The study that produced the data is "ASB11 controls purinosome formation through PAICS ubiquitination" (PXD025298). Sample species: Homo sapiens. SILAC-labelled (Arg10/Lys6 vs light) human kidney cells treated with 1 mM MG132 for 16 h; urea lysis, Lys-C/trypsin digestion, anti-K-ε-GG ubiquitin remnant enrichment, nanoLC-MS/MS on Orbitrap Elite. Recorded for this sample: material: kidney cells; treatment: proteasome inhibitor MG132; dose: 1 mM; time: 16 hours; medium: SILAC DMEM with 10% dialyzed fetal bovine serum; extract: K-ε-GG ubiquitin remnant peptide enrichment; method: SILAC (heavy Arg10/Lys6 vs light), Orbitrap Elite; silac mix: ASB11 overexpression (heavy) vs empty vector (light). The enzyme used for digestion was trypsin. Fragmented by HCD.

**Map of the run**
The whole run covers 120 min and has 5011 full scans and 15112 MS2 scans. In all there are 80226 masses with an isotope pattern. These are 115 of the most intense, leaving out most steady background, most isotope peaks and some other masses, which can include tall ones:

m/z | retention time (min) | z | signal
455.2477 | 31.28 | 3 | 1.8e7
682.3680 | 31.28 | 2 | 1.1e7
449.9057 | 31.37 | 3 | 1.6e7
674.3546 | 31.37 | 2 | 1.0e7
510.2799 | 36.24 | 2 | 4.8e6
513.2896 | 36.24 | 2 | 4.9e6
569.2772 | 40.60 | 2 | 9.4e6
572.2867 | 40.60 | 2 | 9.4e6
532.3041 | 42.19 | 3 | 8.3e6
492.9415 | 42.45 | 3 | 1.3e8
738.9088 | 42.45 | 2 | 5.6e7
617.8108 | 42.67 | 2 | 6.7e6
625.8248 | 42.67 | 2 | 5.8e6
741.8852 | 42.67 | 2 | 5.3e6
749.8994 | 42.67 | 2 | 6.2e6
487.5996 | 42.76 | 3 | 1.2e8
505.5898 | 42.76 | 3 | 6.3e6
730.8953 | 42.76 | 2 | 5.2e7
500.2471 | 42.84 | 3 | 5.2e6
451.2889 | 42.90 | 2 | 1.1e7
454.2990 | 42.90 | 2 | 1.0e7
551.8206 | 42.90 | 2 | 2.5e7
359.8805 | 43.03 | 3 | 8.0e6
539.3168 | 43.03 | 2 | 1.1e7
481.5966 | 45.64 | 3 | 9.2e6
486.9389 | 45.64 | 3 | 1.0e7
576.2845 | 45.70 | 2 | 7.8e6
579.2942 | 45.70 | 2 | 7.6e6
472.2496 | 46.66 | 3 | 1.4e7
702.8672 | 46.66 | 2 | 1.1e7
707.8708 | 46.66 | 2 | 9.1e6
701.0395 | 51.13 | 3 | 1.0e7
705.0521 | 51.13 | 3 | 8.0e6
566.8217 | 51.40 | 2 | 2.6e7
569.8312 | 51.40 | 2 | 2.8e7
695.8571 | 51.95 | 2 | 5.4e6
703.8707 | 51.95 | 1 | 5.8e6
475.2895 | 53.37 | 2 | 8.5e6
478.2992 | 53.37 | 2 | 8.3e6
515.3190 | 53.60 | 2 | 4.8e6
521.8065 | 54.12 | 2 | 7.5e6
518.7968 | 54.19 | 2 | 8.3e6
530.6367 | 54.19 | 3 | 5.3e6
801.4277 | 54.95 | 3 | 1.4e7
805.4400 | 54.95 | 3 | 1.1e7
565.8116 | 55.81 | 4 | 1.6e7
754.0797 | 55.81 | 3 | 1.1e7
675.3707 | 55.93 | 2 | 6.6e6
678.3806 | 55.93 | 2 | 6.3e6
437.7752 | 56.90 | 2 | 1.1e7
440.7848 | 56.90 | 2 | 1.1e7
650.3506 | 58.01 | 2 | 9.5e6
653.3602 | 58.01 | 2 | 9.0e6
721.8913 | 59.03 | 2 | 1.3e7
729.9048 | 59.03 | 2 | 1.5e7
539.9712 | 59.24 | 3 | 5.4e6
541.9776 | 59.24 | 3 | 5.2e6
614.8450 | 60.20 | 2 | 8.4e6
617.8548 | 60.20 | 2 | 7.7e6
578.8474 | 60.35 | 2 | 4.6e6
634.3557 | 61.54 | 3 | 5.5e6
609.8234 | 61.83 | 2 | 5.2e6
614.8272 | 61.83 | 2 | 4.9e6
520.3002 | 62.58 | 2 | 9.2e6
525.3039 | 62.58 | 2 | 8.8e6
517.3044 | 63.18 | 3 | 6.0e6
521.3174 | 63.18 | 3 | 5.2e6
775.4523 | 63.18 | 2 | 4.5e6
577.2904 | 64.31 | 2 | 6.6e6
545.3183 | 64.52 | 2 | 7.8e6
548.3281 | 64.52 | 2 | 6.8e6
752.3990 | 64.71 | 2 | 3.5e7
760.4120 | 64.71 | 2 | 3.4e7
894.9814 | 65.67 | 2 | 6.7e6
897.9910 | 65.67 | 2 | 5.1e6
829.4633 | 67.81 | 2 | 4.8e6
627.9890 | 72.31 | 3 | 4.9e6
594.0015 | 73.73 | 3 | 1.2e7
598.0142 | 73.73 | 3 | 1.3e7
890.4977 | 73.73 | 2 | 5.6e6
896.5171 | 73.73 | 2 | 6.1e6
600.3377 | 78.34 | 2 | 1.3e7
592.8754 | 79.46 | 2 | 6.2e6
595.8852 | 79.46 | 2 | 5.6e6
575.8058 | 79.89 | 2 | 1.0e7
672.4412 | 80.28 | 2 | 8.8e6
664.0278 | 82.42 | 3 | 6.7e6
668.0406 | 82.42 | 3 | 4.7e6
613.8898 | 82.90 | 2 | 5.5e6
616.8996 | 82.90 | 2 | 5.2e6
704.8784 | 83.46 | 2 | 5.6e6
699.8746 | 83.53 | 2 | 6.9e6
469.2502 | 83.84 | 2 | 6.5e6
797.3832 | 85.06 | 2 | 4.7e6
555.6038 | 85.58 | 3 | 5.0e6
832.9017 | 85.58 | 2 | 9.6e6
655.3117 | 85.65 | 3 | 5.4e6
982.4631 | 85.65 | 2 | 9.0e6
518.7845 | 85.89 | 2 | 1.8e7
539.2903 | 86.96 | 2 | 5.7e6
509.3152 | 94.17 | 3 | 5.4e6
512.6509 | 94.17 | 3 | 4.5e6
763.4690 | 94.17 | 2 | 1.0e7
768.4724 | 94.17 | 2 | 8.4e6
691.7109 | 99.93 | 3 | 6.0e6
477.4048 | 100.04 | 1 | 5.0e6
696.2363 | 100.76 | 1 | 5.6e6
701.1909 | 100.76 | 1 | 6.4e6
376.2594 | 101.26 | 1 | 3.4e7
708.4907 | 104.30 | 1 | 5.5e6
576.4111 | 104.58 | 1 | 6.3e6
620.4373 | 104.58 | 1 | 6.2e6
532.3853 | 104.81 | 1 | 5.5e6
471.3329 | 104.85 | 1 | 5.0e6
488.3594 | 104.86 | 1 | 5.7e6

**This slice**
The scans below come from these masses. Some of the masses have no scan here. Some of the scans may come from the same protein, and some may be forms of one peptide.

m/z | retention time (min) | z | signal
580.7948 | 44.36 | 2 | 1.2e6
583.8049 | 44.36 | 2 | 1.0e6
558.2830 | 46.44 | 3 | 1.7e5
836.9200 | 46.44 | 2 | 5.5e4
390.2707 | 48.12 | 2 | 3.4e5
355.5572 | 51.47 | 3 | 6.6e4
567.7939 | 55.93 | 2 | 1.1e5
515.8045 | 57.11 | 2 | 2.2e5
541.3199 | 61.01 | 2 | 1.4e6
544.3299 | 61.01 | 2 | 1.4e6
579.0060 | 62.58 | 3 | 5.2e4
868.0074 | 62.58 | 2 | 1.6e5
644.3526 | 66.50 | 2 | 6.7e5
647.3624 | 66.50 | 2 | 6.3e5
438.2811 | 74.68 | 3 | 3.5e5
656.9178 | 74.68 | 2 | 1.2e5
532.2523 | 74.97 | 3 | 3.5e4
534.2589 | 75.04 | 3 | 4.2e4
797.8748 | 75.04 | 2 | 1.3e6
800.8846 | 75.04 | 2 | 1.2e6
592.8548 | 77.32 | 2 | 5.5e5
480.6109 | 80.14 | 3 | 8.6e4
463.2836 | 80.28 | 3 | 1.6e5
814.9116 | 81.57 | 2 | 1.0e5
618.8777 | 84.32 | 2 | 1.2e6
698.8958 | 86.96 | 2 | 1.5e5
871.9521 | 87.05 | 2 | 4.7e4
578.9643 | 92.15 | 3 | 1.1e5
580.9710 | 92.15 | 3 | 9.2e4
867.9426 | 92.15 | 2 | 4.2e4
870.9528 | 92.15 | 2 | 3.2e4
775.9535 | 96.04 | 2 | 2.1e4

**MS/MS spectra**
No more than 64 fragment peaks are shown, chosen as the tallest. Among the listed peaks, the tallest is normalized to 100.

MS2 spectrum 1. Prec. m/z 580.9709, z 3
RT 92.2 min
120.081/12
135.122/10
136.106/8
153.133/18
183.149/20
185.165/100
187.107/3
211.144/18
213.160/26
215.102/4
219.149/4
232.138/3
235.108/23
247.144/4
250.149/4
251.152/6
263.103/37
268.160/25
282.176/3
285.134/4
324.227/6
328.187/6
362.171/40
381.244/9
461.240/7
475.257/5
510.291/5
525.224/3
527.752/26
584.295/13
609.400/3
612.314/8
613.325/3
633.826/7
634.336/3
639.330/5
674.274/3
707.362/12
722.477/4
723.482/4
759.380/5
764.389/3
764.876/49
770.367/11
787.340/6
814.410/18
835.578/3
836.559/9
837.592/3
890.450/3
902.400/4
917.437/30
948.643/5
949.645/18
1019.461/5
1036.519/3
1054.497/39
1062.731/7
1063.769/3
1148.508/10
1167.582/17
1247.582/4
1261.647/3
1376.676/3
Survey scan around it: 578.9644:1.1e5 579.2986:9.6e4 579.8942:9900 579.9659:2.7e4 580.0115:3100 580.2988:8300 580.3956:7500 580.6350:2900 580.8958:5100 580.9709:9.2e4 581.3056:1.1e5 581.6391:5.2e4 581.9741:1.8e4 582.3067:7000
Best match: LVDFVIHFMEEIDK(+6) - near certain, 99%
What each peak is: 153.133 is y1, 268.160 is y2, 381.244 is y3, 510.291 is y4, 639.330 is y5, 770.367 is y6, 917.437 is y7, 1054.497 is y8, 527.752 is y8^2, 1167.582 is y9, 584.295 is y9^2, 633.826 is y10^2, 707.362 is y11^2, 764.876 is y12^2, 814.410 is y13^2, 213.160 is b2, 328.187 is b3, 475.257 is b4, 135.122 is y1-H2O, 136.106 is y1-NH3, 250.149 is y2-H2O, 185.165 is a2, 187.107 is internal-VD-CO, 215.102 is internal-VD, 219.149 is internal-FV-CO, 235.108 is internal-DF-CO, 247.144 is internal-FV, 251.152 is internal-IH, 263.103 is internal-DF, 285.134 is internal-HF, 362.171 is internal-VDF, 461.240 is internal-VDFV, 120.081 is immonium F, 634.336 is y10^2 isotope

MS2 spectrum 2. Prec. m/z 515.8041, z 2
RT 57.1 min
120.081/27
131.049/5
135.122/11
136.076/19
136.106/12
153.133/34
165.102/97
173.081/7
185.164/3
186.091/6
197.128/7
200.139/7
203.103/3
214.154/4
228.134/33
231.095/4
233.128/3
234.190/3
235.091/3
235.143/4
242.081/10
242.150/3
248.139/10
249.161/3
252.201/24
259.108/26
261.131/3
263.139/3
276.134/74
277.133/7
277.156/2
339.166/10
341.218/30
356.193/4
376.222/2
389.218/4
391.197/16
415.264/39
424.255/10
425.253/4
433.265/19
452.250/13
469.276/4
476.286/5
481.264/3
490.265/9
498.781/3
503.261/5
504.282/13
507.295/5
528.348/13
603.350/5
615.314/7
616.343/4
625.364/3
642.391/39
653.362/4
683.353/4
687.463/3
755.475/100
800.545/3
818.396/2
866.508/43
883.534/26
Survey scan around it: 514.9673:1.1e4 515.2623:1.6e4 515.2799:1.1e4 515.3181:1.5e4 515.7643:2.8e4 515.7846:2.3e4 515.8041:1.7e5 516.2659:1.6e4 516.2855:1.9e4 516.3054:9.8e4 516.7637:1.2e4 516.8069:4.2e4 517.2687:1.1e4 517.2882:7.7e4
Best match: FQINIYVK(+6) - near certain, 99%
What each peak is: 153.133 is y1, 252.201 is y2, 415.264 is y3, 528.348 is y4, 642.391 is y5, 755.475 is y6, 883.534 is y7, 276.134 is b2, 389.218 is b3, 503.261 is b4, 616.343 is b5, 135.122 is y1-H2O, 136.106 is y1-NH3, 234.190 is y2-H2O, 625.364 is y5-NH3, 866.508 is y7-NH3, 259.108 is b2-NH3, 248.139 is a2, 507.295 is precursor-NH3^2, 200.139 is internal-IN-CO, 214.154 is internal-QI-CO, 228.134 is internal-IN, 235.143 is internal-YV-CO, 242.150 is internal-QI, 249.161 is internal-IY-CO, 263.139 is internal-YV, 277.156 is internal-IY, 341.218 is internal-INI, 356.193 is internal-QIN, 376.222 is internal-IYV, 391.197 is internal-NIY, 469.276 is internal-QINI, 490.265 is internal-NIYV, 504.282 is internal-INIY, 120.081 is immonium F, 136.076 is immonium Y, 277.133 is b2 isotope

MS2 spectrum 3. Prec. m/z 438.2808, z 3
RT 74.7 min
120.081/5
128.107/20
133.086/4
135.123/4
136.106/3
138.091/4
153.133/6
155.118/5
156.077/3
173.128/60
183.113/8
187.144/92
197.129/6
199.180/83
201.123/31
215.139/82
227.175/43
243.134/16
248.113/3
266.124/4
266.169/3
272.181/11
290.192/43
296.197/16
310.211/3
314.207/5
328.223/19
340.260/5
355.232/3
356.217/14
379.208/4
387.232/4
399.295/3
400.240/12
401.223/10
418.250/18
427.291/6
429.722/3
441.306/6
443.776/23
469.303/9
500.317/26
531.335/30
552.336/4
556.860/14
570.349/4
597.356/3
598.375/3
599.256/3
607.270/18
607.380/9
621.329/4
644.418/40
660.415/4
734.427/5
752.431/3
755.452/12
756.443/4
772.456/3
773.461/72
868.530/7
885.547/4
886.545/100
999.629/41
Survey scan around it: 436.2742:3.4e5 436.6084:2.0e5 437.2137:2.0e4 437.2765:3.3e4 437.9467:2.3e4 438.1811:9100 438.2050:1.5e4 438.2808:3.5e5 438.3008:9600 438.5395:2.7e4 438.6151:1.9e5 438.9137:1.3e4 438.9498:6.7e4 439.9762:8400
Best match: VTLILELLQHK(+6) - near certain, 99%
What each peak is: 153.133 is y1, 290.192 is y2, 418.250 is y3, 531.335 is y4, 266.169 is y4^2, 644.418 is y5, 773.461 is y6, 387.232 is y6^2, 886.545 is y7, 443.776 is y7^2, 999.629 is y8, 500.317 is y8^2, 556.860 is y9^2, 607.380 is y10^2, 201.123 is b2, 314.207 is b3, 427.291 is b4, 135.123 is y1-H2O, 136.106 is y1-NH3, 272.181 is y2-H2O, 400.240 is y3-H2O, 401.223 is y3-NH3, 755.452 is y6-H2O, 868.530 is y7-H2O, 598.375 is y10-H2O^2, 183.113 is b2-H2O, 296.197 is b3-H2O, 173.128 is a2, 399.295 is a4, 187.144 is internal-TL-CO, 197.129 is internal-TL-H2O, 199.180 is internal-LI-CO, 215.139 is internal-TL, 227.175 is internal-LI, 243.134 is internal-LE, 266.124 is internal-QH, 310.211 is internal-TLI-H2O, 328.223 is internal-TLI, 340.260 is internal-LIL, 355.232 is internal-LLQ, 356.217 is internal-ILE, 379.208 is internal-LQH, 441.306 is internal-TLIL, 469.303 is internal-LILE, 756.443 is y6-H2O isotope

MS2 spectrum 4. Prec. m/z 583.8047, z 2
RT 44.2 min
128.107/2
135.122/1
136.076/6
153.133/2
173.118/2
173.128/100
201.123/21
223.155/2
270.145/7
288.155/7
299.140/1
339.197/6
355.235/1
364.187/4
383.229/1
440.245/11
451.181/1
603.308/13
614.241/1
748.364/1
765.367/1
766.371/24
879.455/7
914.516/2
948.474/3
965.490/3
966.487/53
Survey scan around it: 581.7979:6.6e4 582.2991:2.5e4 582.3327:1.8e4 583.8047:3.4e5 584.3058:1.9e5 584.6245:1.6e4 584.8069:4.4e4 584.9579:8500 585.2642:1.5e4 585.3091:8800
Best match: SISLYYTGEK(+6) - near certain, 99%
What each peak is: 153.133 is y1, 339.197 is y3, 440.245 is y4, 603.308 is y5, 766.371 is y6, 879.455 is y7, 966.487 is y8, 201.123 is b2, 288.155 is b3, 135.122 is y1-H2O, 748.364 is y6-H2O, 948.474 is y8-H2O, 270.145 is b3-H2O, 383.229 is b4-H2O, 173.128 is a2, 364.187 is internal-SLY, 451.181 is internal-YTGE, 136.076 is immonium Y

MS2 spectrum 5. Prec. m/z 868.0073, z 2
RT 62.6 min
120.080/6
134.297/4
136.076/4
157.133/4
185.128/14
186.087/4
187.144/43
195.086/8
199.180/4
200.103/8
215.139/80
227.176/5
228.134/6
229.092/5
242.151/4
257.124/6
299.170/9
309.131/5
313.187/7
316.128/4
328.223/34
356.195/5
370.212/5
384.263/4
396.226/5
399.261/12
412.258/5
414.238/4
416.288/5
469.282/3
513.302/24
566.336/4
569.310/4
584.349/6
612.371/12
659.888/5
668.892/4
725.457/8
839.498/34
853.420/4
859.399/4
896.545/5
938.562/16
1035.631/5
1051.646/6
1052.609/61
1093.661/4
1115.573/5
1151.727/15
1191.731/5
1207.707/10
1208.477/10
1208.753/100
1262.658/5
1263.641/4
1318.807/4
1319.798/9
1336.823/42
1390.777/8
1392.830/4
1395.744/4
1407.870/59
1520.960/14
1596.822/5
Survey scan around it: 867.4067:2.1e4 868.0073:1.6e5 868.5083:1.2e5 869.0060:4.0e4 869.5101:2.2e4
Best match: TLIAQGVNVNLVTINR(+10) - near certain, 99%
What each peak is: 185.128 is y1, 299.170 is y2, 412.258 is y3, 513.302 is y4, 612.371 is y5, 725.457 is y6, 839.498 is y7, 938.562 is y8, 1052.609 is y9, 668.892 is y12^2, 215.139 is b2, 328.223 is b3, 399.261 is b4, 584.349 is b6, 659.888 is y12-H2O^2, 1390.777 is y13-NH3, 566.336 is b6-H2O, 187.144 is a2, 186.087 is internal-QG, 199.180 is internal-LI-CO, 200.103 is internal-AQ, 227.176 is internal-LI, 228.134 is internal-NL, 257.124 is internal-AQG, 313.187 is internal-IAQ, 356.195 is internal-AQGV, 370.212 is internal-IAQG

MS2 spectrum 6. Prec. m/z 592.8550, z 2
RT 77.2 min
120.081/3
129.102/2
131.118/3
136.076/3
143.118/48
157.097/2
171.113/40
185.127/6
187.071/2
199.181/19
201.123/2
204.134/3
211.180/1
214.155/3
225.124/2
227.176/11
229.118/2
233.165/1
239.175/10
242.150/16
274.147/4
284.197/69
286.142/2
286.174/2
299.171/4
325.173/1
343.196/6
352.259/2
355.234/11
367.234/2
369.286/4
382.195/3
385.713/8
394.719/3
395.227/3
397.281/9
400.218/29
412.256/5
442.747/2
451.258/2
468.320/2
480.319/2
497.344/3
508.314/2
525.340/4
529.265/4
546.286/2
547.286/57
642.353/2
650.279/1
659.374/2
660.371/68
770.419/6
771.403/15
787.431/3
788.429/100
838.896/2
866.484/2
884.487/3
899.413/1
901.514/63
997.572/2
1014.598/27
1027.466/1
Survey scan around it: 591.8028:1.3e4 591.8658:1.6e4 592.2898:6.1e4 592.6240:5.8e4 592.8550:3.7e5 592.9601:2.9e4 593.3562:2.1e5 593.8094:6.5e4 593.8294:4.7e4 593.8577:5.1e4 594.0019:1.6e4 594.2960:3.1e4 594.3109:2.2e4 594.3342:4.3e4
Best match: GILLQLFGGTR(+10) - near certain, 99%
What each peak is: 185.127 is y1, 286.174 is y2, 343.196 is y3, 400.218 is y4, 547.286 is y5, 274.147 is y5^2, 660.371 is y6, 788.429 is y7, 394.719 is y7^2, 901.514 is y8, 451.258 is y8^2, 1014.598 is y9, 171.113 is b2, 284.197 is b3, 397.281 is b4, 525.340 is b5, 770.419 is y7-H2O, 771.403 is y7-NH3, 385.713 is y7-H2O^2, 884.487 is y8-NH3, 442.747 is y8-NH3^2, 997.572 is y9-NH3, 508.314 is b5-NH3, 143.118 is a2, 369.286 is a4, 497.344 is a5, 199.181 is internal-IL-CO, 214.155 is internal-LQ-CO, 227.176 is internal-IL, 242.150 is internal-LQ, 355.234 is internal-LLQ, 468.320 is internal-ILLQ, 120.081 is immonium F

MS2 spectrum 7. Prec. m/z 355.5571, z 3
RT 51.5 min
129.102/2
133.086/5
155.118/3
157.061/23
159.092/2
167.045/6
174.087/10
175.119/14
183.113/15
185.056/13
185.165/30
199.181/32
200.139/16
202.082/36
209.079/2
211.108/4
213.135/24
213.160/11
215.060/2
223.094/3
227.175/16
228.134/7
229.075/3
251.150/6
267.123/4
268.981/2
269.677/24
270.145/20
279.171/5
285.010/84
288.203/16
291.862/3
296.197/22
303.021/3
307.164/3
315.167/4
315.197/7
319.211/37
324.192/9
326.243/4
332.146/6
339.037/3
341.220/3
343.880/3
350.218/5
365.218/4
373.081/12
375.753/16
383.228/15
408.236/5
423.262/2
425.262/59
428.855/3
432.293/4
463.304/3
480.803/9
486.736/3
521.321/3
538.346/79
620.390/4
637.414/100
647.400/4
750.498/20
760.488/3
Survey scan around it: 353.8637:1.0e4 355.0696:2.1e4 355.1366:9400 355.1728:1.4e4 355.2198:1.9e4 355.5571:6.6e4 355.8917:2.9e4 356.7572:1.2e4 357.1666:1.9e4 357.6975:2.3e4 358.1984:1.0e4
Best match: SNLIVLHLR - near certain, 99%
What each peak is: 175.119 is y1, 288.203 is y2, 425.262 is y3, 213.135 is y3^2, 538.346 is y4, 269.677 is y4^2, 637.414 is y5, 319.211 is y5^2, 750.498 is y6, 375.753 is y6^2, 432.293 is y7^2, 202.082 is b2, 315.167 is b3, 408.236 is y3-NH3, 521.321 is y4-NH3, 620.390 is y5-NH3, 480.803 is y8-NH3^2, 185.056 is b2-NH3, 174.087 is a2, 185.165 is internal-IV-CO, 199.181 is internal-LI-CO, 200.139 is internal-NL-CO, 213.160 is internal-IV, 227.175 is internal-LI, 228.134 is internal-NL, 251.150 is internal-LH, 326.243 is internal-LIV, 341.220 is internal-NLI, 350.218 is internal-VLH, 463.304 is internal-IVLH

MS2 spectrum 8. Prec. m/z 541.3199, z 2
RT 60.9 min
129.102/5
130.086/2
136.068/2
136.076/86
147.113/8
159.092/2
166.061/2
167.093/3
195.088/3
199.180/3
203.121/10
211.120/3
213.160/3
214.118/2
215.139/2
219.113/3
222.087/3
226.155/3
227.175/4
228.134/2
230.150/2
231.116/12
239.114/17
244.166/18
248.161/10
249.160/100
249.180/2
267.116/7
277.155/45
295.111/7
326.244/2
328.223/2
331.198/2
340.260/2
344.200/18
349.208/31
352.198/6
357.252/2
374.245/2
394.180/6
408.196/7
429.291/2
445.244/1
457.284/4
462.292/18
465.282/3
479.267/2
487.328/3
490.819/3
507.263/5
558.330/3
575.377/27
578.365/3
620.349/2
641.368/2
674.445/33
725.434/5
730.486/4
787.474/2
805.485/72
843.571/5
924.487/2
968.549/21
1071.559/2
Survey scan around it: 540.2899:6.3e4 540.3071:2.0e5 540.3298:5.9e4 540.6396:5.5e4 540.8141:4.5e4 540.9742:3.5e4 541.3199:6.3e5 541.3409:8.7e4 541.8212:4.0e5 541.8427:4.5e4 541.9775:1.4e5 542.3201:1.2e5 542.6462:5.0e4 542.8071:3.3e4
Best match: LYMVLITTK - near certain, 99%
What each peak is: 147.113 is y1, 248.161 is y2, 349.208 is y3, 462.292 is y4, 575.377 is y5, 674.445 is y6, 805.485 is y7, 968.549 is y8, 277.155 is b2, 408.196 is b3, 507.263 is b4, 620.349 is b5, 129.102 is y1-H2O, 130.086 is y1-NH3, 230.150 is y2-H2O, 331.198 is y3-H2O, 787.474 is y7-H2O, 249.160 is a2, 479.267 is a4, 199.180 is internal-LI-CO, 203.121 is internal-MV-CO, 213.160 is internal-VL, 215.139 is internal-IT, 227.175 is internal-LI, 231.116 is internal-MV, 267.116 is internal-YM-CO, 295.111 is internal-YM, 326.244 is internal-VLI, 328.223 is internal-LIT, 344.200 is internal-MVL, 394.180 is internal-YMV, 457.284 is internal-MVLI, 136.076 is immonium Y
Probable second peptide in the scan: THILLFLPK/2 at m/z 541.34, with 239.114 is b2, 244.166 is y2, 352.198 is b3, 357.252 is y3, 465.282 is b4, 578.365 is b5, 725.434 is b6, 730.486 is y6, 843.571 is y7

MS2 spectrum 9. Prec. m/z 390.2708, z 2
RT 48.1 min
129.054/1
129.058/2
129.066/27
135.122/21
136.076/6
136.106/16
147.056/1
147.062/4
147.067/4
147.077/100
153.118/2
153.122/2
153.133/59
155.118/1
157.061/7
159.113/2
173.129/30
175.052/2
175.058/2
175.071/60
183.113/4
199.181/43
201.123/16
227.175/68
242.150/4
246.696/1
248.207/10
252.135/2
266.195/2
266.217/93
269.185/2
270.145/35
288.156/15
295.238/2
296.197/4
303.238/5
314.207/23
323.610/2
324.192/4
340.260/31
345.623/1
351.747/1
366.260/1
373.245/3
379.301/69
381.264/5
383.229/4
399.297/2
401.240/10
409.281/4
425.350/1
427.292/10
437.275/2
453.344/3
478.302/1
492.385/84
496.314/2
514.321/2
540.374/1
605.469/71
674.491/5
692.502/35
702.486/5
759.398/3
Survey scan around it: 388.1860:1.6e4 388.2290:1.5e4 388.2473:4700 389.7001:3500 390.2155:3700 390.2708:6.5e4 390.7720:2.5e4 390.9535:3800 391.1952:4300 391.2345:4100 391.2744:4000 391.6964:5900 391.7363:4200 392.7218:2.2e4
Best match: SSLIILK(+6) - long shot, 35% or SSILIIK(+6) - long shot, 30% or SSLIIIK(+6) - long shot, 30%
These differ only by I and L, which have the same mass.
What each peak is (best match): 153.133 is y1, 266.217 is y2, 379.301 is y3, 492.385 is y4, 246.696 is y4^2, 605.469 is y5, 303.238 is y5^2, 692.502 is y6, 175.071 is b2, 288.156 is b3, 401.240 is b4, 514.321 is b5, 135.122 is y1-H2O, 136.106 is y1-NH3, 248.207 is y2-H2O, 674.491 is y6-H2O, 157.061 is b2-H2O, 270.145 is b3-H2O, 383.229 is b4-H2O, 496.314 is b5-H2O, 147.077 is a2, 373.245 is a4, 381.264 is precursor-H2O^2, 173.129 is internal-SL-CO, 183.113 is internal-SL-H2O, 199.181 is internal-LI-CO, 201.123 is internal-SL, 227.175 is internal-LI, 296.197 is internal-SLI-H2O, 314.207 is internal-SLI, 340.260 is internal-LII, 427.292 is internal-SLII, 453.344 is internal-LIIL

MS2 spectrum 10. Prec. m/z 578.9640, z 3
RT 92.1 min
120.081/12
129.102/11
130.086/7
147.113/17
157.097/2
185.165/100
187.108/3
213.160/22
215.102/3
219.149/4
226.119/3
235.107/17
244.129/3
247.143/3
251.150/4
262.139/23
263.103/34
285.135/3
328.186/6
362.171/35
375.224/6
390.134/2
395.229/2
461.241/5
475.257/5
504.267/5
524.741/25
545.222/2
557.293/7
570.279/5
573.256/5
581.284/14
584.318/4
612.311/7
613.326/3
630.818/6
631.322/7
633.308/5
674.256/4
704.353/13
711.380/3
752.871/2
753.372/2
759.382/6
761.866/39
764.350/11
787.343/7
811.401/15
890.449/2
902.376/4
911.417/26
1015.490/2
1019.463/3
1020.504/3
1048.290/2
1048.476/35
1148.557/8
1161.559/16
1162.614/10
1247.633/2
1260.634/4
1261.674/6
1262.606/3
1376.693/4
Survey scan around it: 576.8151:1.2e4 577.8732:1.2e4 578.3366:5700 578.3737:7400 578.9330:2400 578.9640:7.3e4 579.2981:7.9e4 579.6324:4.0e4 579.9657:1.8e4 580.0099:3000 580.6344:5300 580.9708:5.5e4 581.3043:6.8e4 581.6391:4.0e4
Against scan 1, this peptide measures about 6.02 Da lighter. The peaks in common include that scan's b2, b3 and b4. Moved by the same mass: that scan's y1 to 147.113, y2 to 262.139, y3 to 375.224, y4 to 504.267, y5 to 633.308.
Best match: LVDFVIHFMEEIDK - near certain, 99%
What each peak is: 147.113 is y1, 262.139 is y2, 375.224 is y3, 504.267 is y4, 633.308 is y5, 764.350 is y6, 911.417 is y7, 1048.476 is y8, 524.741 is y8^2, 1161.559 is y9, 581.284 is y9^2, 1260.634 is y10, 630.818 is y10^2, 704.353 is y11^2, 761.866 is y12^2, 811.401 is y13^2, 213.160 is b2, 328.186 is b3, 475.257 is b4, 129.102 is y1-H2O, 130.086 is y1-NH3, 244.129 is y2-H2O, 185.165 is a2, 187.108 is internal-VD-CO, 215.102 is internal-VD, 219.149 is internal-FV-CO, 235.107 is internal-DF-CO, 247.143 is internal-FV, 251.150 is internal-IH, 263.103 is internal-DF, 285.135 is internal-HF, 362.171 is internal-VDF, 390.134 is internal-MEE, 461.241 is internal-VDFV, 545.222 is internal-HFME, 120.081 is immonium F, 631.322 is y10^2 isotope

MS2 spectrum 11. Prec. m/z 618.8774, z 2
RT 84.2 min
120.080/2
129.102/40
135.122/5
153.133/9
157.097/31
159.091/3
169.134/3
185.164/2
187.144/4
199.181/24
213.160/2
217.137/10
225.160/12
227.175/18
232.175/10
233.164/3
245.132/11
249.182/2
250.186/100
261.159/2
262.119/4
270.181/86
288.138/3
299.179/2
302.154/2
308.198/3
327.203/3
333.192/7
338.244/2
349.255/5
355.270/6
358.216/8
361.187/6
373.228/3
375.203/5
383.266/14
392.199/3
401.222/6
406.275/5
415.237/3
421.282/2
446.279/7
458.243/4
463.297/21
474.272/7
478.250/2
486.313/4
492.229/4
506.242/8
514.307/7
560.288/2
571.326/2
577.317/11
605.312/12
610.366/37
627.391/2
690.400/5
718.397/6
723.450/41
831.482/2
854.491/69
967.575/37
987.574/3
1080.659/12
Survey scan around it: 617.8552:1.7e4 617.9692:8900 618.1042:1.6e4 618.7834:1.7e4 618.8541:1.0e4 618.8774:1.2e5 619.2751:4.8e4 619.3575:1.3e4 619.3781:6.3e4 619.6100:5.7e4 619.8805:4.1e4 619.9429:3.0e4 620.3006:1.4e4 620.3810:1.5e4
Best match: GVLLMLFGGVPK(+6) - near certain, 99%
What each peak is: 153.133 is y1, 250.186 is y2, 349.255 is y3, 406.275 is y4, 463.297 is y5, 610.366 is y6, 723.450 is y7, 854.491 is y8, 967.575 is y9, 1080.659 is y10, 157.097 is b2, 270.181 is b3, 383.266 is b4, 514.307 is b5, 627.391 is b6, 831.482 is b8, 987.574 is b10, 135.122 is y1-H2O, 232.175 is y2-H2O, 129.102 is a2, 355.270 is a4, 486.313 is a5, 185.164 is internal-VL-CO, 199.181 is internal-LL-CO, 213.160 is internal-VL, 217.137 is internal-LM-CO, 227.175 is internal-LL, 233.164 is internal-LF-CO, 245.132 is internal-LM, 261.159 is internal-LF, 262.119 is internal-FGG, 358.216 is internal-LLM, 361.187 is internal-FGGV, 375.203 is internal-LFGG, 392.199 is internal-MLF, 120.080 is immonium F

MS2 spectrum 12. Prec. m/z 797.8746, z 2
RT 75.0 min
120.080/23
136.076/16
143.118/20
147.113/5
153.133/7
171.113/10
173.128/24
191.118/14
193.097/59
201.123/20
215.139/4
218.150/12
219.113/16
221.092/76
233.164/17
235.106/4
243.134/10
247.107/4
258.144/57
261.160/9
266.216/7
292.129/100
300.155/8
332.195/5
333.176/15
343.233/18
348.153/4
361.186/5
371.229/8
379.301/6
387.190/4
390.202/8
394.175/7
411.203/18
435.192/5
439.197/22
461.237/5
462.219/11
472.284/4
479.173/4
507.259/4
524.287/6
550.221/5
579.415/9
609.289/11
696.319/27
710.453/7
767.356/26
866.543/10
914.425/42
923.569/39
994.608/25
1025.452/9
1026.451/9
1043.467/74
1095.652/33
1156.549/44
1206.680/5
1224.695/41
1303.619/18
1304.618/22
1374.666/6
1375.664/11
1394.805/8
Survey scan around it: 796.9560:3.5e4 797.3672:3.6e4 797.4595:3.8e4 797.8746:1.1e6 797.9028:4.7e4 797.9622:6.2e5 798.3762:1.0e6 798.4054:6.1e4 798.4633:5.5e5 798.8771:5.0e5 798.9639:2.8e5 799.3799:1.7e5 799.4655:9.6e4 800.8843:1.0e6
Best match: GYAFIEFASFEDAK - near certain, 99%
What each peak is: 147.113 is y1, 218.150 is y2, 333.176 is y3, 462.219 is y4, 609.289 is y5, 696.319 is y6, 767.356 is y7, 914.425 is y8, 1043.467 is y9, 1156.549 is y10, 1303.619 is y11, 1374.666 is y12, 221.092 is b2, 292.129 is b3, 439.197 is b4, 201.123 is y2-NH3, 1025.452 is y9-H2O, 193.097 is a2, 411.203 is a4, 191.118 is internal-AF-CO, 215.139 is internal-IE-CO, 219.113 is internal-AF, 233.164 is internal-FI-CO, 235.106 is internal-YA, 243.134 is internal-IE, 261.160 is internal-FI, 332.195 is internal-AFI, 348.153 is internal-EFA, 390.202 is internal-FIE, 435.192 is internal-EFAS, 461.237 is internal-AFIE, 479.173 is internal-SFED, 120.080 is immonium F, 136.076 is immonium Y, 1026.451 is y9-H2O isotope, 1304.618 is y11 isotope

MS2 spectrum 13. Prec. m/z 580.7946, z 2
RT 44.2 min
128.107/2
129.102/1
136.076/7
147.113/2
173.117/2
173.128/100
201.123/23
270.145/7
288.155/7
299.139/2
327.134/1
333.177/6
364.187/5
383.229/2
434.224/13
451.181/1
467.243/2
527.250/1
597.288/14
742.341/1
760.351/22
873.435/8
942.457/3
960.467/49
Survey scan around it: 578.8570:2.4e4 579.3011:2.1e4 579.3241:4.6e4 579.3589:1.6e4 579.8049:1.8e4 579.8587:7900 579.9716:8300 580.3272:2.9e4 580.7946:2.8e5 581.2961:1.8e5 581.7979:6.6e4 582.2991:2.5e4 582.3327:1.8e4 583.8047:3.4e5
Compared with scan 4, the neutral mass is about 6.02 Da lighter. Recurring here: that scan's b2 and b3. Shifted by that mass: scan 4's y1 to 147.113, y3 to 333.177, y4 to 434.224, y5 to 597.288, y6 to 760.351.
Best match: SISLYYTGEK - near certain, 99%
What each peak is: 147.113 is y1, 333.177 is y3, 434.224 is y4, 597.288 is y5, 760.351 is y6, 873.435 is y7, 960.467 is y8, 201.123 is b2, 288.155 is b3, 129.102 is y1-H2O, 742.341 is y6-H2O, 942.457 is y8-H2O, 270.145 is b3-H2O, 383.229 is b4-H2O, 173.128 is a2, 299.139 is internal-YY-CO, 327.134 is internal-YY, 364.187 is internal-SLY, 451.181 is internal-YTGE, 527.250 is internal-SLYY, 136.076 is immonium Y

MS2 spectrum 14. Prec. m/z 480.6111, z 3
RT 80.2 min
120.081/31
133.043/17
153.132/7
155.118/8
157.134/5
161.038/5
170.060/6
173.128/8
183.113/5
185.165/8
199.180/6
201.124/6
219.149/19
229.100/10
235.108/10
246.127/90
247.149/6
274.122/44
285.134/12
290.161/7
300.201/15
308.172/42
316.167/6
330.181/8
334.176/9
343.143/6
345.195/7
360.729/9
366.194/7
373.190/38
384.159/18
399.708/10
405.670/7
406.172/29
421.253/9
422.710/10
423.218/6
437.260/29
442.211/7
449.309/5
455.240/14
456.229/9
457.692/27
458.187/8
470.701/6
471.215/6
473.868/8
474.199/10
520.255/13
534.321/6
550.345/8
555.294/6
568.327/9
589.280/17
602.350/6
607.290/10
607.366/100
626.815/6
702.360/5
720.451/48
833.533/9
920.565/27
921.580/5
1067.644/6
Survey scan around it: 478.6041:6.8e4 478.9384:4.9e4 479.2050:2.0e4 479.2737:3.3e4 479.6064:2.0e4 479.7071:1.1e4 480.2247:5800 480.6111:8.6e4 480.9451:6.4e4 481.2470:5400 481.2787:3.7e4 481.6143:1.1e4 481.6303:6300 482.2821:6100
Best match: C(cam)LVFSLIGLHFK(+6) - near certain, 99%
What each peak is: 153.132 is y1, 300.201 is y2, 437.260 is y3, 550.345 is y4, 607.366 is y5, 720.451 is y6, 360.729 is y6^2, 833.533 is y7, 920.565 is y8, 1067.644 is y9, 534.321 is y9^2, 274.122 is b2, 373.190 is b3, 520.255 is b4, 607.290 is b5, 589.280 is b5-H2O, 702.360 is b6-H2O, 133.043 is a1, 246.127 is a2, 345.195 is a3, 173.128 is internal-SL-CO, 183.113 is internal-SL-H2O, 201.124 is internal-SL, 219.149 is internal-VF-CO, 235.108 is internal-FS, 247.149 is internal-VF, 285.134 is internal-HF, 308.172 is internal-GLH, 316.167 is internal-VFS-H2O, 334.176 is internal-VFS, 421.253 is internal-IGLH, 455.240 is internal-GLHF, 120.081 is immonium F, 921.580 is y8 isotope

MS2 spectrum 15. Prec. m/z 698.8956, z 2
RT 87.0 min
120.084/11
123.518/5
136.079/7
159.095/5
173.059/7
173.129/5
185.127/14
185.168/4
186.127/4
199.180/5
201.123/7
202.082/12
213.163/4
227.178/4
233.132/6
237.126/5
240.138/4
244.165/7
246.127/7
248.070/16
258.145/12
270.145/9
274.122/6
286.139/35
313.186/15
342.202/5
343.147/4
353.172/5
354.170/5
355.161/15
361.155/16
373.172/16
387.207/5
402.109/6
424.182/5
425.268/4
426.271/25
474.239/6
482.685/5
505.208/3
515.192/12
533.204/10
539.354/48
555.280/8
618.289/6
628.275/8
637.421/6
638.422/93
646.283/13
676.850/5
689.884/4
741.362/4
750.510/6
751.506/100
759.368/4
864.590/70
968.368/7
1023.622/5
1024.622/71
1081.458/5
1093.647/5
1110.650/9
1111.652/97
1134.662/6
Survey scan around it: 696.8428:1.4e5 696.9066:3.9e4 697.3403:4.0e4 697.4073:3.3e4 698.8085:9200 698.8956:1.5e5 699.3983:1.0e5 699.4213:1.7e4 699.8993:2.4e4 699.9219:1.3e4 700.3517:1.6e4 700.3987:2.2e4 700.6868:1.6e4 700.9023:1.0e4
Best match: DGLSC(cam)LIVLLQR(+10) - near certain, 99%
What each peak is: 185.127 is y1, 313.186 is y2, 426.271 is y3, 539.354 is y4, 638.422 is y5, 751.506 is y6, 864.590 is y7, 1024.622 is y8, 1111.652 is y9, 286.139 is b3, 373.172 is b4, 533.204 is b5, 646.283 is b6, 759.368 is b7, 1093.647 is y9-H2O, 355.161 is b4-H2O, 515.192 is b5-H2O, 628.275 is b6-H2O, 741.362 is b7-H2O, 258.145 is a3, 505.208 is a5, 618.289 is a6, 173.129 is internal-LS-CO, 185.168 is internal-IV-CO, 199.180 is internal-LI-CO, 201.123 is internal-LS, 213.163 is internal-IV, 227.178 is internal-LI, 246.127 is internal-C(cam)L-CO, 248.070 is internal-SC(cam), 274.122 is internal-C(cam)L, 343.147 is internal-LSC(cam)-H2O, 361.155 is internal-LSC(cam), 387.207 is internal-C(cam)LI, 474.239 is internal-LSC(cam)L, 186.127 is y1 isotope

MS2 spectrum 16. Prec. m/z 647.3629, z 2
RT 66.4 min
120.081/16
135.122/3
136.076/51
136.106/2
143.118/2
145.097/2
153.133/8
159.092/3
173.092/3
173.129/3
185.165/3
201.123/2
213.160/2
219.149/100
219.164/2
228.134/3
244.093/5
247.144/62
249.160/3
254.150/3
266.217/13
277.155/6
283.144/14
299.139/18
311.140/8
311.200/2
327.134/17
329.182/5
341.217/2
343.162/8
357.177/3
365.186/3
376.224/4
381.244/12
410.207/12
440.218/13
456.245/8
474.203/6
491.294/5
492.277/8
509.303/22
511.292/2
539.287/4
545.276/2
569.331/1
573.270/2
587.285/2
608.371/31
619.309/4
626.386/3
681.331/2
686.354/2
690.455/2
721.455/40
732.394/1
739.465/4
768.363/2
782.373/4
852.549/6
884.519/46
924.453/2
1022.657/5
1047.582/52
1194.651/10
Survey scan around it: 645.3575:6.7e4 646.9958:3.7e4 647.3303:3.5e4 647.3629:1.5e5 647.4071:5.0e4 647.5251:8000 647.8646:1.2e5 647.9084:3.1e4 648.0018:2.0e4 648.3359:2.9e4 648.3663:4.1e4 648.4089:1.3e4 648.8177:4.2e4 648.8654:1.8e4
Best match: VFYYLVQDLK(+6) - near certain, 99%
What each peak is: 153.133 is y1, 266.217 is y2, 381.244 is y3, 509.303 is y4, 608.371 is y5, 721.455 is y6, 884.519 is y7, 1047.582 is y8, 1194.651 is y9, 247.144 is b2, 410.207 is b3, 573.270 is b4, 686.354 is b5, 135.122 is y1-H2O, 136.106 is y1-NH3, 491.294 is y4-H2O, 492.277 is y4-NH3, 219.149 is a2, 545.276 is a4, 185.165 is internal-LV-CO, 213.160 is internal-LV, 228.134 is internal-VQ, 244.093 is internal-QD, 249.160 is internal-YL-CO, 277.155 is internal-YL, 283.144 is internal-FY-CO, 299.139 is internal-YY-CO, 311.140 is internal-FY, 327.134 is internal-YY, 341.217 is internal-LVQ, 343.162 is internal-VQD, 357.177 is internal-QDL, 376.224 is internal-YLV, 440.218 is internal-YYL, 456.245 is internal-LVQD, 474.203 is internal-FYY, 539.287 is internal-YYLV, 587.285 is internal-FYYL, 120.081 is immonium F, 136.076 is immonium Y

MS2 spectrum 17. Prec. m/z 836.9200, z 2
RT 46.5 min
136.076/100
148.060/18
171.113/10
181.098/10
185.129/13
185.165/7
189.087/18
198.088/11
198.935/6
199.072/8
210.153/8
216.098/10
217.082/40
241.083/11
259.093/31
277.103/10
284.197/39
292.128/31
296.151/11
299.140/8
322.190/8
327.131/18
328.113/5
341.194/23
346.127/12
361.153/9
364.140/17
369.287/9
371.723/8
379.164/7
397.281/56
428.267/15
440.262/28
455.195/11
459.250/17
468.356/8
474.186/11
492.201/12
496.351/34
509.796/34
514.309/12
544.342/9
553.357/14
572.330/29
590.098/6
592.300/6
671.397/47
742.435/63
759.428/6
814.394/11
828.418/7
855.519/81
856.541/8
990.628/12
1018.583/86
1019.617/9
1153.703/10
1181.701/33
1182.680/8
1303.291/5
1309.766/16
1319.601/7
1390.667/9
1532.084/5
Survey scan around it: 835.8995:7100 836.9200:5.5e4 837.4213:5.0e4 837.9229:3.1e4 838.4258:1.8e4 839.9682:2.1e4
Best match: LAHHLVALYYQSEE - near certain, 99%
What each peak is: 148.060 is y1, 277.103 is y2, 364.140 is y3, 492.201 is y4, 185.129 is b2, 322.190 is b3, 459.250 is b4, 572.330 is b5, 671.397 is b6, 742.435 is b7, 371.723 is b7^2, 855.519 is b8, 428.267 is b8^2, 1018.583 is b9, 509.796 is b9^2, 259.093 is y2-H2O, 346.127 is y3-H2O, 474.186 is y4-H2O, 544.342 is a5, 828.418 is precursor-NH3^2, 171.113 is internal-VA, 189.087 is internal-SE-CO, 198.088 is internal-QS-H2O, 199.072 is internal-SE-H2O, 216.098 is internal-QS, 217.082 is internal-SE, 284.197 is internal-LVA, 292.128 is internal-YQ, 299.140 is internal-YY-CO, 327.131 is internal-YY, 361.153 is internal-YQS-H2O, 379.164 is internal-YQS, 397.281 is internal-LVAL, 455.195 is internal-YYQ, 136.076 is immonium Y

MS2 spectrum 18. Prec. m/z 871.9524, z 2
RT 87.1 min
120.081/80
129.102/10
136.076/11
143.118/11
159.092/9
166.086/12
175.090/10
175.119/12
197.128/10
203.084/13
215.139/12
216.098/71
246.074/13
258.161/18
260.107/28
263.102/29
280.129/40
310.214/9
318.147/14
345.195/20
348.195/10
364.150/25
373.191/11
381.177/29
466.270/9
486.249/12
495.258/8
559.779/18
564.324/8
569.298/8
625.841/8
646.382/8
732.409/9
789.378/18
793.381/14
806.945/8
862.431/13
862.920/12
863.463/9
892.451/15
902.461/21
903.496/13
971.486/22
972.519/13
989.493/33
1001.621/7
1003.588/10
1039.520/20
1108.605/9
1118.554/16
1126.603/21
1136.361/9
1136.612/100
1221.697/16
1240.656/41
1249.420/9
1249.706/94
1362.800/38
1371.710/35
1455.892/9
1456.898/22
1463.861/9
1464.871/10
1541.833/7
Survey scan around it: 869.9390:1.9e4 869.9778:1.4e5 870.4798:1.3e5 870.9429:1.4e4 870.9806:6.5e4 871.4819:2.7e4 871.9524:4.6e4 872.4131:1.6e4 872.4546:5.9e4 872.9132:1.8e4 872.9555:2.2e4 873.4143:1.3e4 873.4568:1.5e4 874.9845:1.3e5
Best match: KPVEGYDISFLITNF - very likely, 90%
What each peak is: 166.086 is y1, 280.129 is y2, 381.177 is y3, 789.378 is b7, 902.461 is b8, 989.493 is b9, 263.102 is y2-NH3, 364.150 is y3-NH3, 971.486 is b9-H2O, 486.249 is b9-H2O^2, 1118.554 is b10-H2O, 559.779 is b10-H2O^2, 348.195 is internal-ISF, 120.081 is immonium F, 136.076 is immonium Y

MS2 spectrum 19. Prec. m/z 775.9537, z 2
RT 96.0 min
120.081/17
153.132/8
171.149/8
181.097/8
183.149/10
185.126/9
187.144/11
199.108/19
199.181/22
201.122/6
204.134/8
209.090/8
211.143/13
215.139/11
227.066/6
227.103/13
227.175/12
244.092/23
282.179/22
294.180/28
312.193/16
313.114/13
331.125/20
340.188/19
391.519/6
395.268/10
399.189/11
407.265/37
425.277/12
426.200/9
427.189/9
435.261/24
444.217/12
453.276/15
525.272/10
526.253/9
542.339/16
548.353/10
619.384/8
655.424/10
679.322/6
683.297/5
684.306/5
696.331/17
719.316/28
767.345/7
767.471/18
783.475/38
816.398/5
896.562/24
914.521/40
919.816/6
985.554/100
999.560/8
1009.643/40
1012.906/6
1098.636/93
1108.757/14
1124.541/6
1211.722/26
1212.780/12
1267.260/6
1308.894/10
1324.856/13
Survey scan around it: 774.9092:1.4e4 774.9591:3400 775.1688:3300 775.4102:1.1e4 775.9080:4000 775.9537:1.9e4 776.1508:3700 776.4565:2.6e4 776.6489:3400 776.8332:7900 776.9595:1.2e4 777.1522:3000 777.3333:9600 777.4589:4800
Best match: EPLIIAMQIFLPR(+10) - near certain, 99%
What each peak is: 185.126 is y1, 282.179 is y2, 395.268 is y3, 542.339 is y4, 655.424 is y5, 783.475 is y6, 914.521 is y7, 985.554 is y8, 1098.636 is y9, 1211.722 is y10, 227.103 is b2, 340.188 is b3, 453.276 is b4, 209.090 is b2-H2O, 435.261 is b4-H2O, 548.353 is b5-H2O, 619.384 is b6-H2O, 199.108 is a2, 312.193 is a3, 425.277 is a4, 183.149 is internal-PL-CO, 199.181 is internal-LI-CO, 211.143 is internal-PL, 227.175 is internal-LI, 120.081 is immonium F

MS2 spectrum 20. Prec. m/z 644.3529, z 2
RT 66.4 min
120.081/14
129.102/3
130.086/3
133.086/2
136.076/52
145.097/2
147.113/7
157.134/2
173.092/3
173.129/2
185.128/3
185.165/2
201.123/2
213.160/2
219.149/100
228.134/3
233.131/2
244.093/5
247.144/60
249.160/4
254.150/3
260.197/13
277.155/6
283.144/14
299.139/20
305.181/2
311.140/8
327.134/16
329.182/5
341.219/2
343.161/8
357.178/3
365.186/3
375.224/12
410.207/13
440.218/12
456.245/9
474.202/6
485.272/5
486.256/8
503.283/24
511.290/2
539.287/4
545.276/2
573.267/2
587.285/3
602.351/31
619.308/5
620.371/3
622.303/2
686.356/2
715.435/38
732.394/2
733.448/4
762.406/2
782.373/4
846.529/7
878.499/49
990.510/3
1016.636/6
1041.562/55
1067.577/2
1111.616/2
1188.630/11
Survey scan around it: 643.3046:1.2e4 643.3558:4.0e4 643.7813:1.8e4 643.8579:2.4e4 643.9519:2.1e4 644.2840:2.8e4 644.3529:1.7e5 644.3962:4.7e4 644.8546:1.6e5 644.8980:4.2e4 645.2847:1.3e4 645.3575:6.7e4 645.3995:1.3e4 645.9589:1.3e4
Relative to scan 16, this peptide measures about 6.02 Da lighter. Shared peaks include that scan's b2, b3, b4 and b5. Moved by the same mass: scan 16's y1 to 147.113, y2 to 260.197, y3 to 375.224, y4 to 503.283, y5 to 602.351.
Best match: VFYYLVQDLK - near certain, 99%
What each peak is: 147.113 is y1, 260.197 is y2, 375.224 is y3, 503.283 is y4, 602.351 is y5, 715.435 is y6, 878.499 is y7, 1041.562 is y8, 1188.630 is y9, 247.144 is b2, 410.207 is b3, 573.267 is b4, 686.356 is b5, 129.102 is y1-H2O, 130.086 is y1-NH3, 485.272 is y4-H2O, 486.256 is y4-NH3, 219.149 is a2, 545.276 is a4, 185.165 is internal-LV-CO, 213.160 is internal-LV, 228.134 is internal-VQ, 244.093 is internal-QD, 249.160 is internal-YL-CO, 277.155 is internal-YL, 283.144 is internal-FY-CO, 299.139 is internal-YY-CO, 311.140 is internal-FY, 327.134 is internal-YY, 341.219 is internal-LVQ, 343.161 is internal-VQD, 357.178 is internal-QDL, 440.218 is internal-YYL, 456.245 is internal-LVQD, 474.202 is internal-FYY, 539.287 is internal-YYLV, 587.285 is internal-FYYL, 120.081 is immonium F, 136.076 is immonium Y

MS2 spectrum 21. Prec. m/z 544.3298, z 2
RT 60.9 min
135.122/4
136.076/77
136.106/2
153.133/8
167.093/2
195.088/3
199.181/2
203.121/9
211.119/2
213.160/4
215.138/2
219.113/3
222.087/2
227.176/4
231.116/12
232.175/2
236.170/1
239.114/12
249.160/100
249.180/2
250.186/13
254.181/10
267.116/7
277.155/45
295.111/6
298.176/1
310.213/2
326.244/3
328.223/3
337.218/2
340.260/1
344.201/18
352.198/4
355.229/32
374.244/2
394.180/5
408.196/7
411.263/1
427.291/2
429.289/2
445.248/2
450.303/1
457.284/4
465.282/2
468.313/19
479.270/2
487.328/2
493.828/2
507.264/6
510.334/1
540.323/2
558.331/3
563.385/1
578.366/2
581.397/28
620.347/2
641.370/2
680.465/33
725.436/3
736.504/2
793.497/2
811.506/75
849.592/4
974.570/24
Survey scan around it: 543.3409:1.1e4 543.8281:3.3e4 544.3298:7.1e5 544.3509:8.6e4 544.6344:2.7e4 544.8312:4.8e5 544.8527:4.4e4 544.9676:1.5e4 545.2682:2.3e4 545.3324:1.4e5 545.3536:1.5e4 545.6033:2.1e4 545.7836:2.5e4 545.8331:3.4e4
Compared with scan 8, this peptide measures about 6.02 Da heavier. Recurring here: that scan's b2, b3, b4 and b5. Shifted by that mass: that scan's y1 to 153.133, y2 to 254.181, y3 to 355.229, y4 to 468.313, y5 to 581.397.
Best match: LYMVLITTK(+6) - near certain, 99%
What each peak is: 153.133 is y1, 254.181 is y2, 355.229 is y3, 468.313 is y4, 581.397 is y5, 680.465 is y6, 811.506 is y7, 974.570 is y8, 277.155 is b2, 408.196 is b3, 507.264 is b4, 620.347 is b5, 135.122 is y1-H2O, 136.106 is y1-NH3, 236.170 is y2-H2O, 337.218 is y3-H2O, 450.303 is y4-H2O, 563.385 is y5-H2O, 793.497 is y7-H2O, 479.270 is y8-NH3^2, 249.160 is a2, 199.181 is internal-LI-CO, 203.121 is internal-MV-CO, 213.160 is internal-VL, 215.138 is internal-IT, 227.176 is internal-LI, 231.116 is internal-MV, 267.116 is internal-YM-CO, 295.111 is internal-YM, 310.213 is internal-LIT-H2O, 326.244 is internal-VLI, 328.223 is internal-LIT, 344.201 is internal-MVL, 394.180 is internal-YMV, 427.291 is internal-VLIT, 457.284 is internal-MVLI, 136.076 is immonium Y

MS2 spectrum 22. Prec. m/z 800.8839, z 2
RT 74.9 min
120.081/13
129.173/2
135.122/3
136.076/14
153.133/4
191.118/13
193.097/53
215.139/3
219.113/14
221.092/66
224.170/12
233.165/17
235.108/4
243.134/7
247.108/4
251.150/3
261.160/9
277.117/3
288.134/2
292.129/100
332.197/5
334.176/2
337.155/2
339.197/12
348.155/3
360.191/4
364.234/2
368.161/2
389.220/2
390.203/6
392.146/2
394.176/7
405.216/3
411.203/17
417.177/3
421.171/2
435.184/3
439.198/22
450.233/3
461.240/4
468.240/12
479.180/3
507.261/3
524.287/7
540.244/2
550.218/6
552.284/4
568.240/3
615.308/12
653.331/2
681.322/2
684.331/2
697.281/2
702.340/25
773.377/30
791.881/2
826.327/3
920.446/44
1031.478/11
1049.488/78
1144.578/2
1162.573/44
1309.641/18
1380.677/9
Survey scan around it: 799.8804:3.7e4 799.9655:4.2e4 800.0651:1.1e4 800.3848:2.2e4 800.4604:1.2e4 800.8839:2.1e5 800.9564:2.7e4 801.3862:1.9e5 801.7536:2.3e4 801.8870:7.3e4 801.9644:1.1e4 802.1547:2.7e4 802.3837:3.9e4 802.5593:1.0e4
Against scan 12, the neutral mass is about 6.02 Da heavier. The peaks in common include that scan's b2, b3 and b4. Moved by the same mass: scan 12's y1 to 153.133, y2 to 224.170, y3 to 339.197, y4 to 468.240, y5 to 615.308.
Best match: GYAFIEFASFEDAK(+6) - near certain, 99%
What each peak is: 153.133 is y1, 224.170 is y2, 339.197 is y3, 468.240 is y4, 615.308 is y5, 702.340 is y6, 773.377 is y7, 920.446 is y8, 1049.488 is y9, 1162.573 is y10, 1309.641 is y11, 1380.677 is y12, 221.092 is b2, 292.129 is b3, 439.198 is b4, 552.284 is b5, 681.322 is b6, 135.122 is y1-H2O, 450.233 is y4-H2O, 684.331 is y6-H2O, 1031.478 is y9-H2O, 193.097 is a2, 411.203 is a4, 524.287 is a5, 653.331 is a6, 791.881 is precursor-H2O^2, 191.118 is internal-AF-CO, 215.139 is internal-IE-CO, 219.113 is internal-AF, 233.165 is internal-FI-CO, 235.108 is internal-YA, 243.134 is internal-IE, 261.160 is internal-FI, 277.117 is internal-EF, 332.197 is internal-AFI, 348.155 is internal-EFA, 390.203 is internal-FIE, 392.146 is internal-FED, 435.184 is internal-EFAS, 461.240 is internal-AFIE, 479.180 is internal-SFED, 120.081 is immonium F, 136.076 is immonium Y

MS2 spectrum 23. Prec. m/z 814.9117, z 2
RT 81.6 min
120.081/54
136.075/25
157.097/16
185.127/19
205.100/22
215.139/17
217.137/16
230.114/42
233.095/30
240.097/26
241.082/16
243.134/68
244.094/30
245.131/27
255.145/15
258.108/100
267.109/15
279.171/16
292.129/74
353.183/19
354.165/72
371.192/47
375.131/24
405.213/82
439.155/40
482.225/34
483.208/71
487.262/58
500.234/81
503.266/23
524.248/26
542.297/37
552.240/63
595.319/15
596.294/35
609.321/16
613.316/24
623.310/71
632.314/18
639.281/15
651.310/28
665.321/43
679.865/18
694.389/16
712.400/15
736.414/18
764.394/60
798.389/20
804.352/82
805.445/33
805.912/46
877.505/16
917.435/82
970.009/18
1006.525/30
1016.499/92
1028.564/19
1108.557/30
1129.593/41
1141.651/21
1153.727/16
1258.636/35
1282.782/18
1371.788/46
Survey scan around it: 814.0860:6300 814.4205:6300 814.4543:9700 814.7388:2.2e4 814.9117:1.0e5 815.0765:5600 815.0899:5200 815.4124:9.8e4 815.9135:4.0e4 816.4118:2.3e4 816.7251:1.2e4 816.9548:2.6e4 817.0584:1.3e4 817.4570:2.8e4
Best match: QELEIVIGDEHISF - near certain, 99%
What each peak is: 503.266 is y4, 632.314 is y5, 804.352 is y7, 917.435 is y8, 1016.499 is y9, 1129.593 is y10, 1258.636 is y11, 258.108 is b2, 371.192 is b3, 500.234 is b4, 613.316 is b5, 712.400 is b6, 240.097 is b2-H2O, 241.082 is b2-NH3, 353.183 is b3-H2O, 354.165 is b3-NH3, 482.225 is b4-H2O, 483.208 is b4-NH3, 595.319 is b5-H2O, 596.294 is b5-NH3, 694.389 is b6-H2O, 1108.557 is b10-H2O, 623.310 is b11-H2O^2, 679.865 is b12-H2O^2, 230.114 is a2, 805.912 is precursor-H2O^2, 215.139 is internal-EL-CO, 243.134 is internal-EL, 267.109 is internal-EH, 439.155 is internal-GDEH, 120.081 is immonium F

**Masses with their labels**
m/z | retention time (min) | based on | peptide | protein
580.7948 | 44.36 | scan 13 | SISLYYTGEK | NCL
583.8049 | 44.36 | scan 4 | SISLYYTGEK(+6) | NCL
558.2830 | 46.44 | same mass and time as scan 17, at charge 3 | LAHHLVALYYQSEE | MCM4
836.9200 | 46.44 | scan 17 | LAHHLVALYYQSEE | MCM4
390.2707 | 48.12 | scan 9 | SSLIILK(+6) (I or L uncertain) | PSMA5 (or a close relative)
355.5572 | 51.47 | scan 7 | SNLIVLHLR | MCM6
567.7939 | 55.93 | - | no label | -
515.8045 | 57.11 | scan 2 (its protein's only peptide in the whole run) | FQINIYVK(+6) | SCARB2 (rests on one peptide)
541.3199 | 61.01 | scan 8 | LYMVLITTK | ARCN1
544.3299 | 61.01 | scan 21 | LYMVLITTK(+6) | ARCN1
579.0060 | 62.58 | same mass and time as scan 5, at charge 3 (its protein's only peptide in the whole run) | TLIAQGVNVNLVTINR(+10) | ASB11 (rests on one peptide)
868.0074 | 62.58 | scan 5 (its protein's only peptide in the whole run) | TLIAQGVNVNLVTINR(+10) | ASB11 (rests on one peptide)
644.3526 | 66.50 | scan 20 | VFYYLVQDLK | MAGOHB (or a close relative)
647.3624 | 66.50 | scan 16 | VFYYLVQDLK(+6) | MAGOHB (or a close relative)
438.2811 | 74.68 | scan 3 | VTLILELLQHK(+6) | HEATR1
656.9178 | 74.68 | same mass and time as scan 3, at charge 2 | VTLILELLQHK(+6) | HEATR1
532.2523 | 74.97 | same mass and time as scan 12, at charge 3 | GYAFIEFASFEDAK | NCL
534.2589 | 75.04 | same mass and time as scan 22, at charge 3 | GYAFIEFASFEDAK(+6) | NCL
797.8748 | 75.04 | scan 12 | GYAFIEFASFEDAK | NCL
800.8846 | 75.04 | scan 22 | GYAFIEFASFEDAK(+6) | NCL
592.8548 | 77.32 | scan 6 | GILLQLFGGTR(+10) | MCM4
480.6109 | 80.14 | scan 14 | C(cam)LVFSLIGLHFK(+6) | MAGOHB (or a close relative)
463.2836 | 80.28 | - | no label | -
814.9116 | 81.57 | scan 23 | QELEIVIGDEHISF | MAGOHB (or a close relative)
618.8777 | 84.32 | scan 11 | GVLLMLFGGVPK(+6) | MCM6
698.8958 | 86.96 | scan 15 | DGLSC(cam)LIVLLQR(+10) | HEATR1
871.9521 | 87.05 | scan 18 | KPVEGYDISFLITNF | ARPC4
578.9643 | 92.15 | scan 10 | LVDFVIHFMEEIDK | ARPC4
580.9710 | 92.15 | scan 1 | LVDFVIHFMEEIDK(+6) | ARPC4
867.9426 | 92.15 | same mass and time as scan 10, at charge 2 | LVDFVIHFMEEIDK | ARPC4
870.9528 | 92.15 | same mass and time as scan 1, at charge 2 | LVDFVIHFMEEIDK(+6) | ARPC4
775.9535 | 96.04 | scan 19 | EPLIIAMQIFLPR(+10) | IPO8

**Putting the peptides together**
- Scans 1, 10 and 18: 2 peptides of Actin-related protein 2/3 complex subunit 4 (ARPC4, P59998). These scans cover residues 107-121 and 131-144 of its 168 residues.
- Scans 3 and 15: 2 peptides of HEAT repeat-containing protein 1 (HEATR1, Q9H583). These scans cover residues 299-310 and 1207-1217 of its 2144 residues.
- Scans 4, 12, 13 and 22: 2 peptides of Nucleolin (NCL, P19338). These scans cover residues 458-467 and 524-537 of its 710 residues.
- Scans 6 and 17: 2 peptides of DNA replication licensing factor MCM4 (MCM4, P33991). These scans cover residues 479-489 and 662-675 of its 863 residues.
- Scans 7 and 11: 2 peptides of DNA replication licensing factor MCM6 (MCM6, Q14566). These scans cover residues 367-378 and 724-732 of its 821 residues.
- Scans 14, 16, 20 and 23: 3 peptides of Protein mago nashi homolog 2 (MAGOHB, Q96A72). These scans cover residues 88-101 and 123-144 of its 148 residues. Each could also come from a close relative.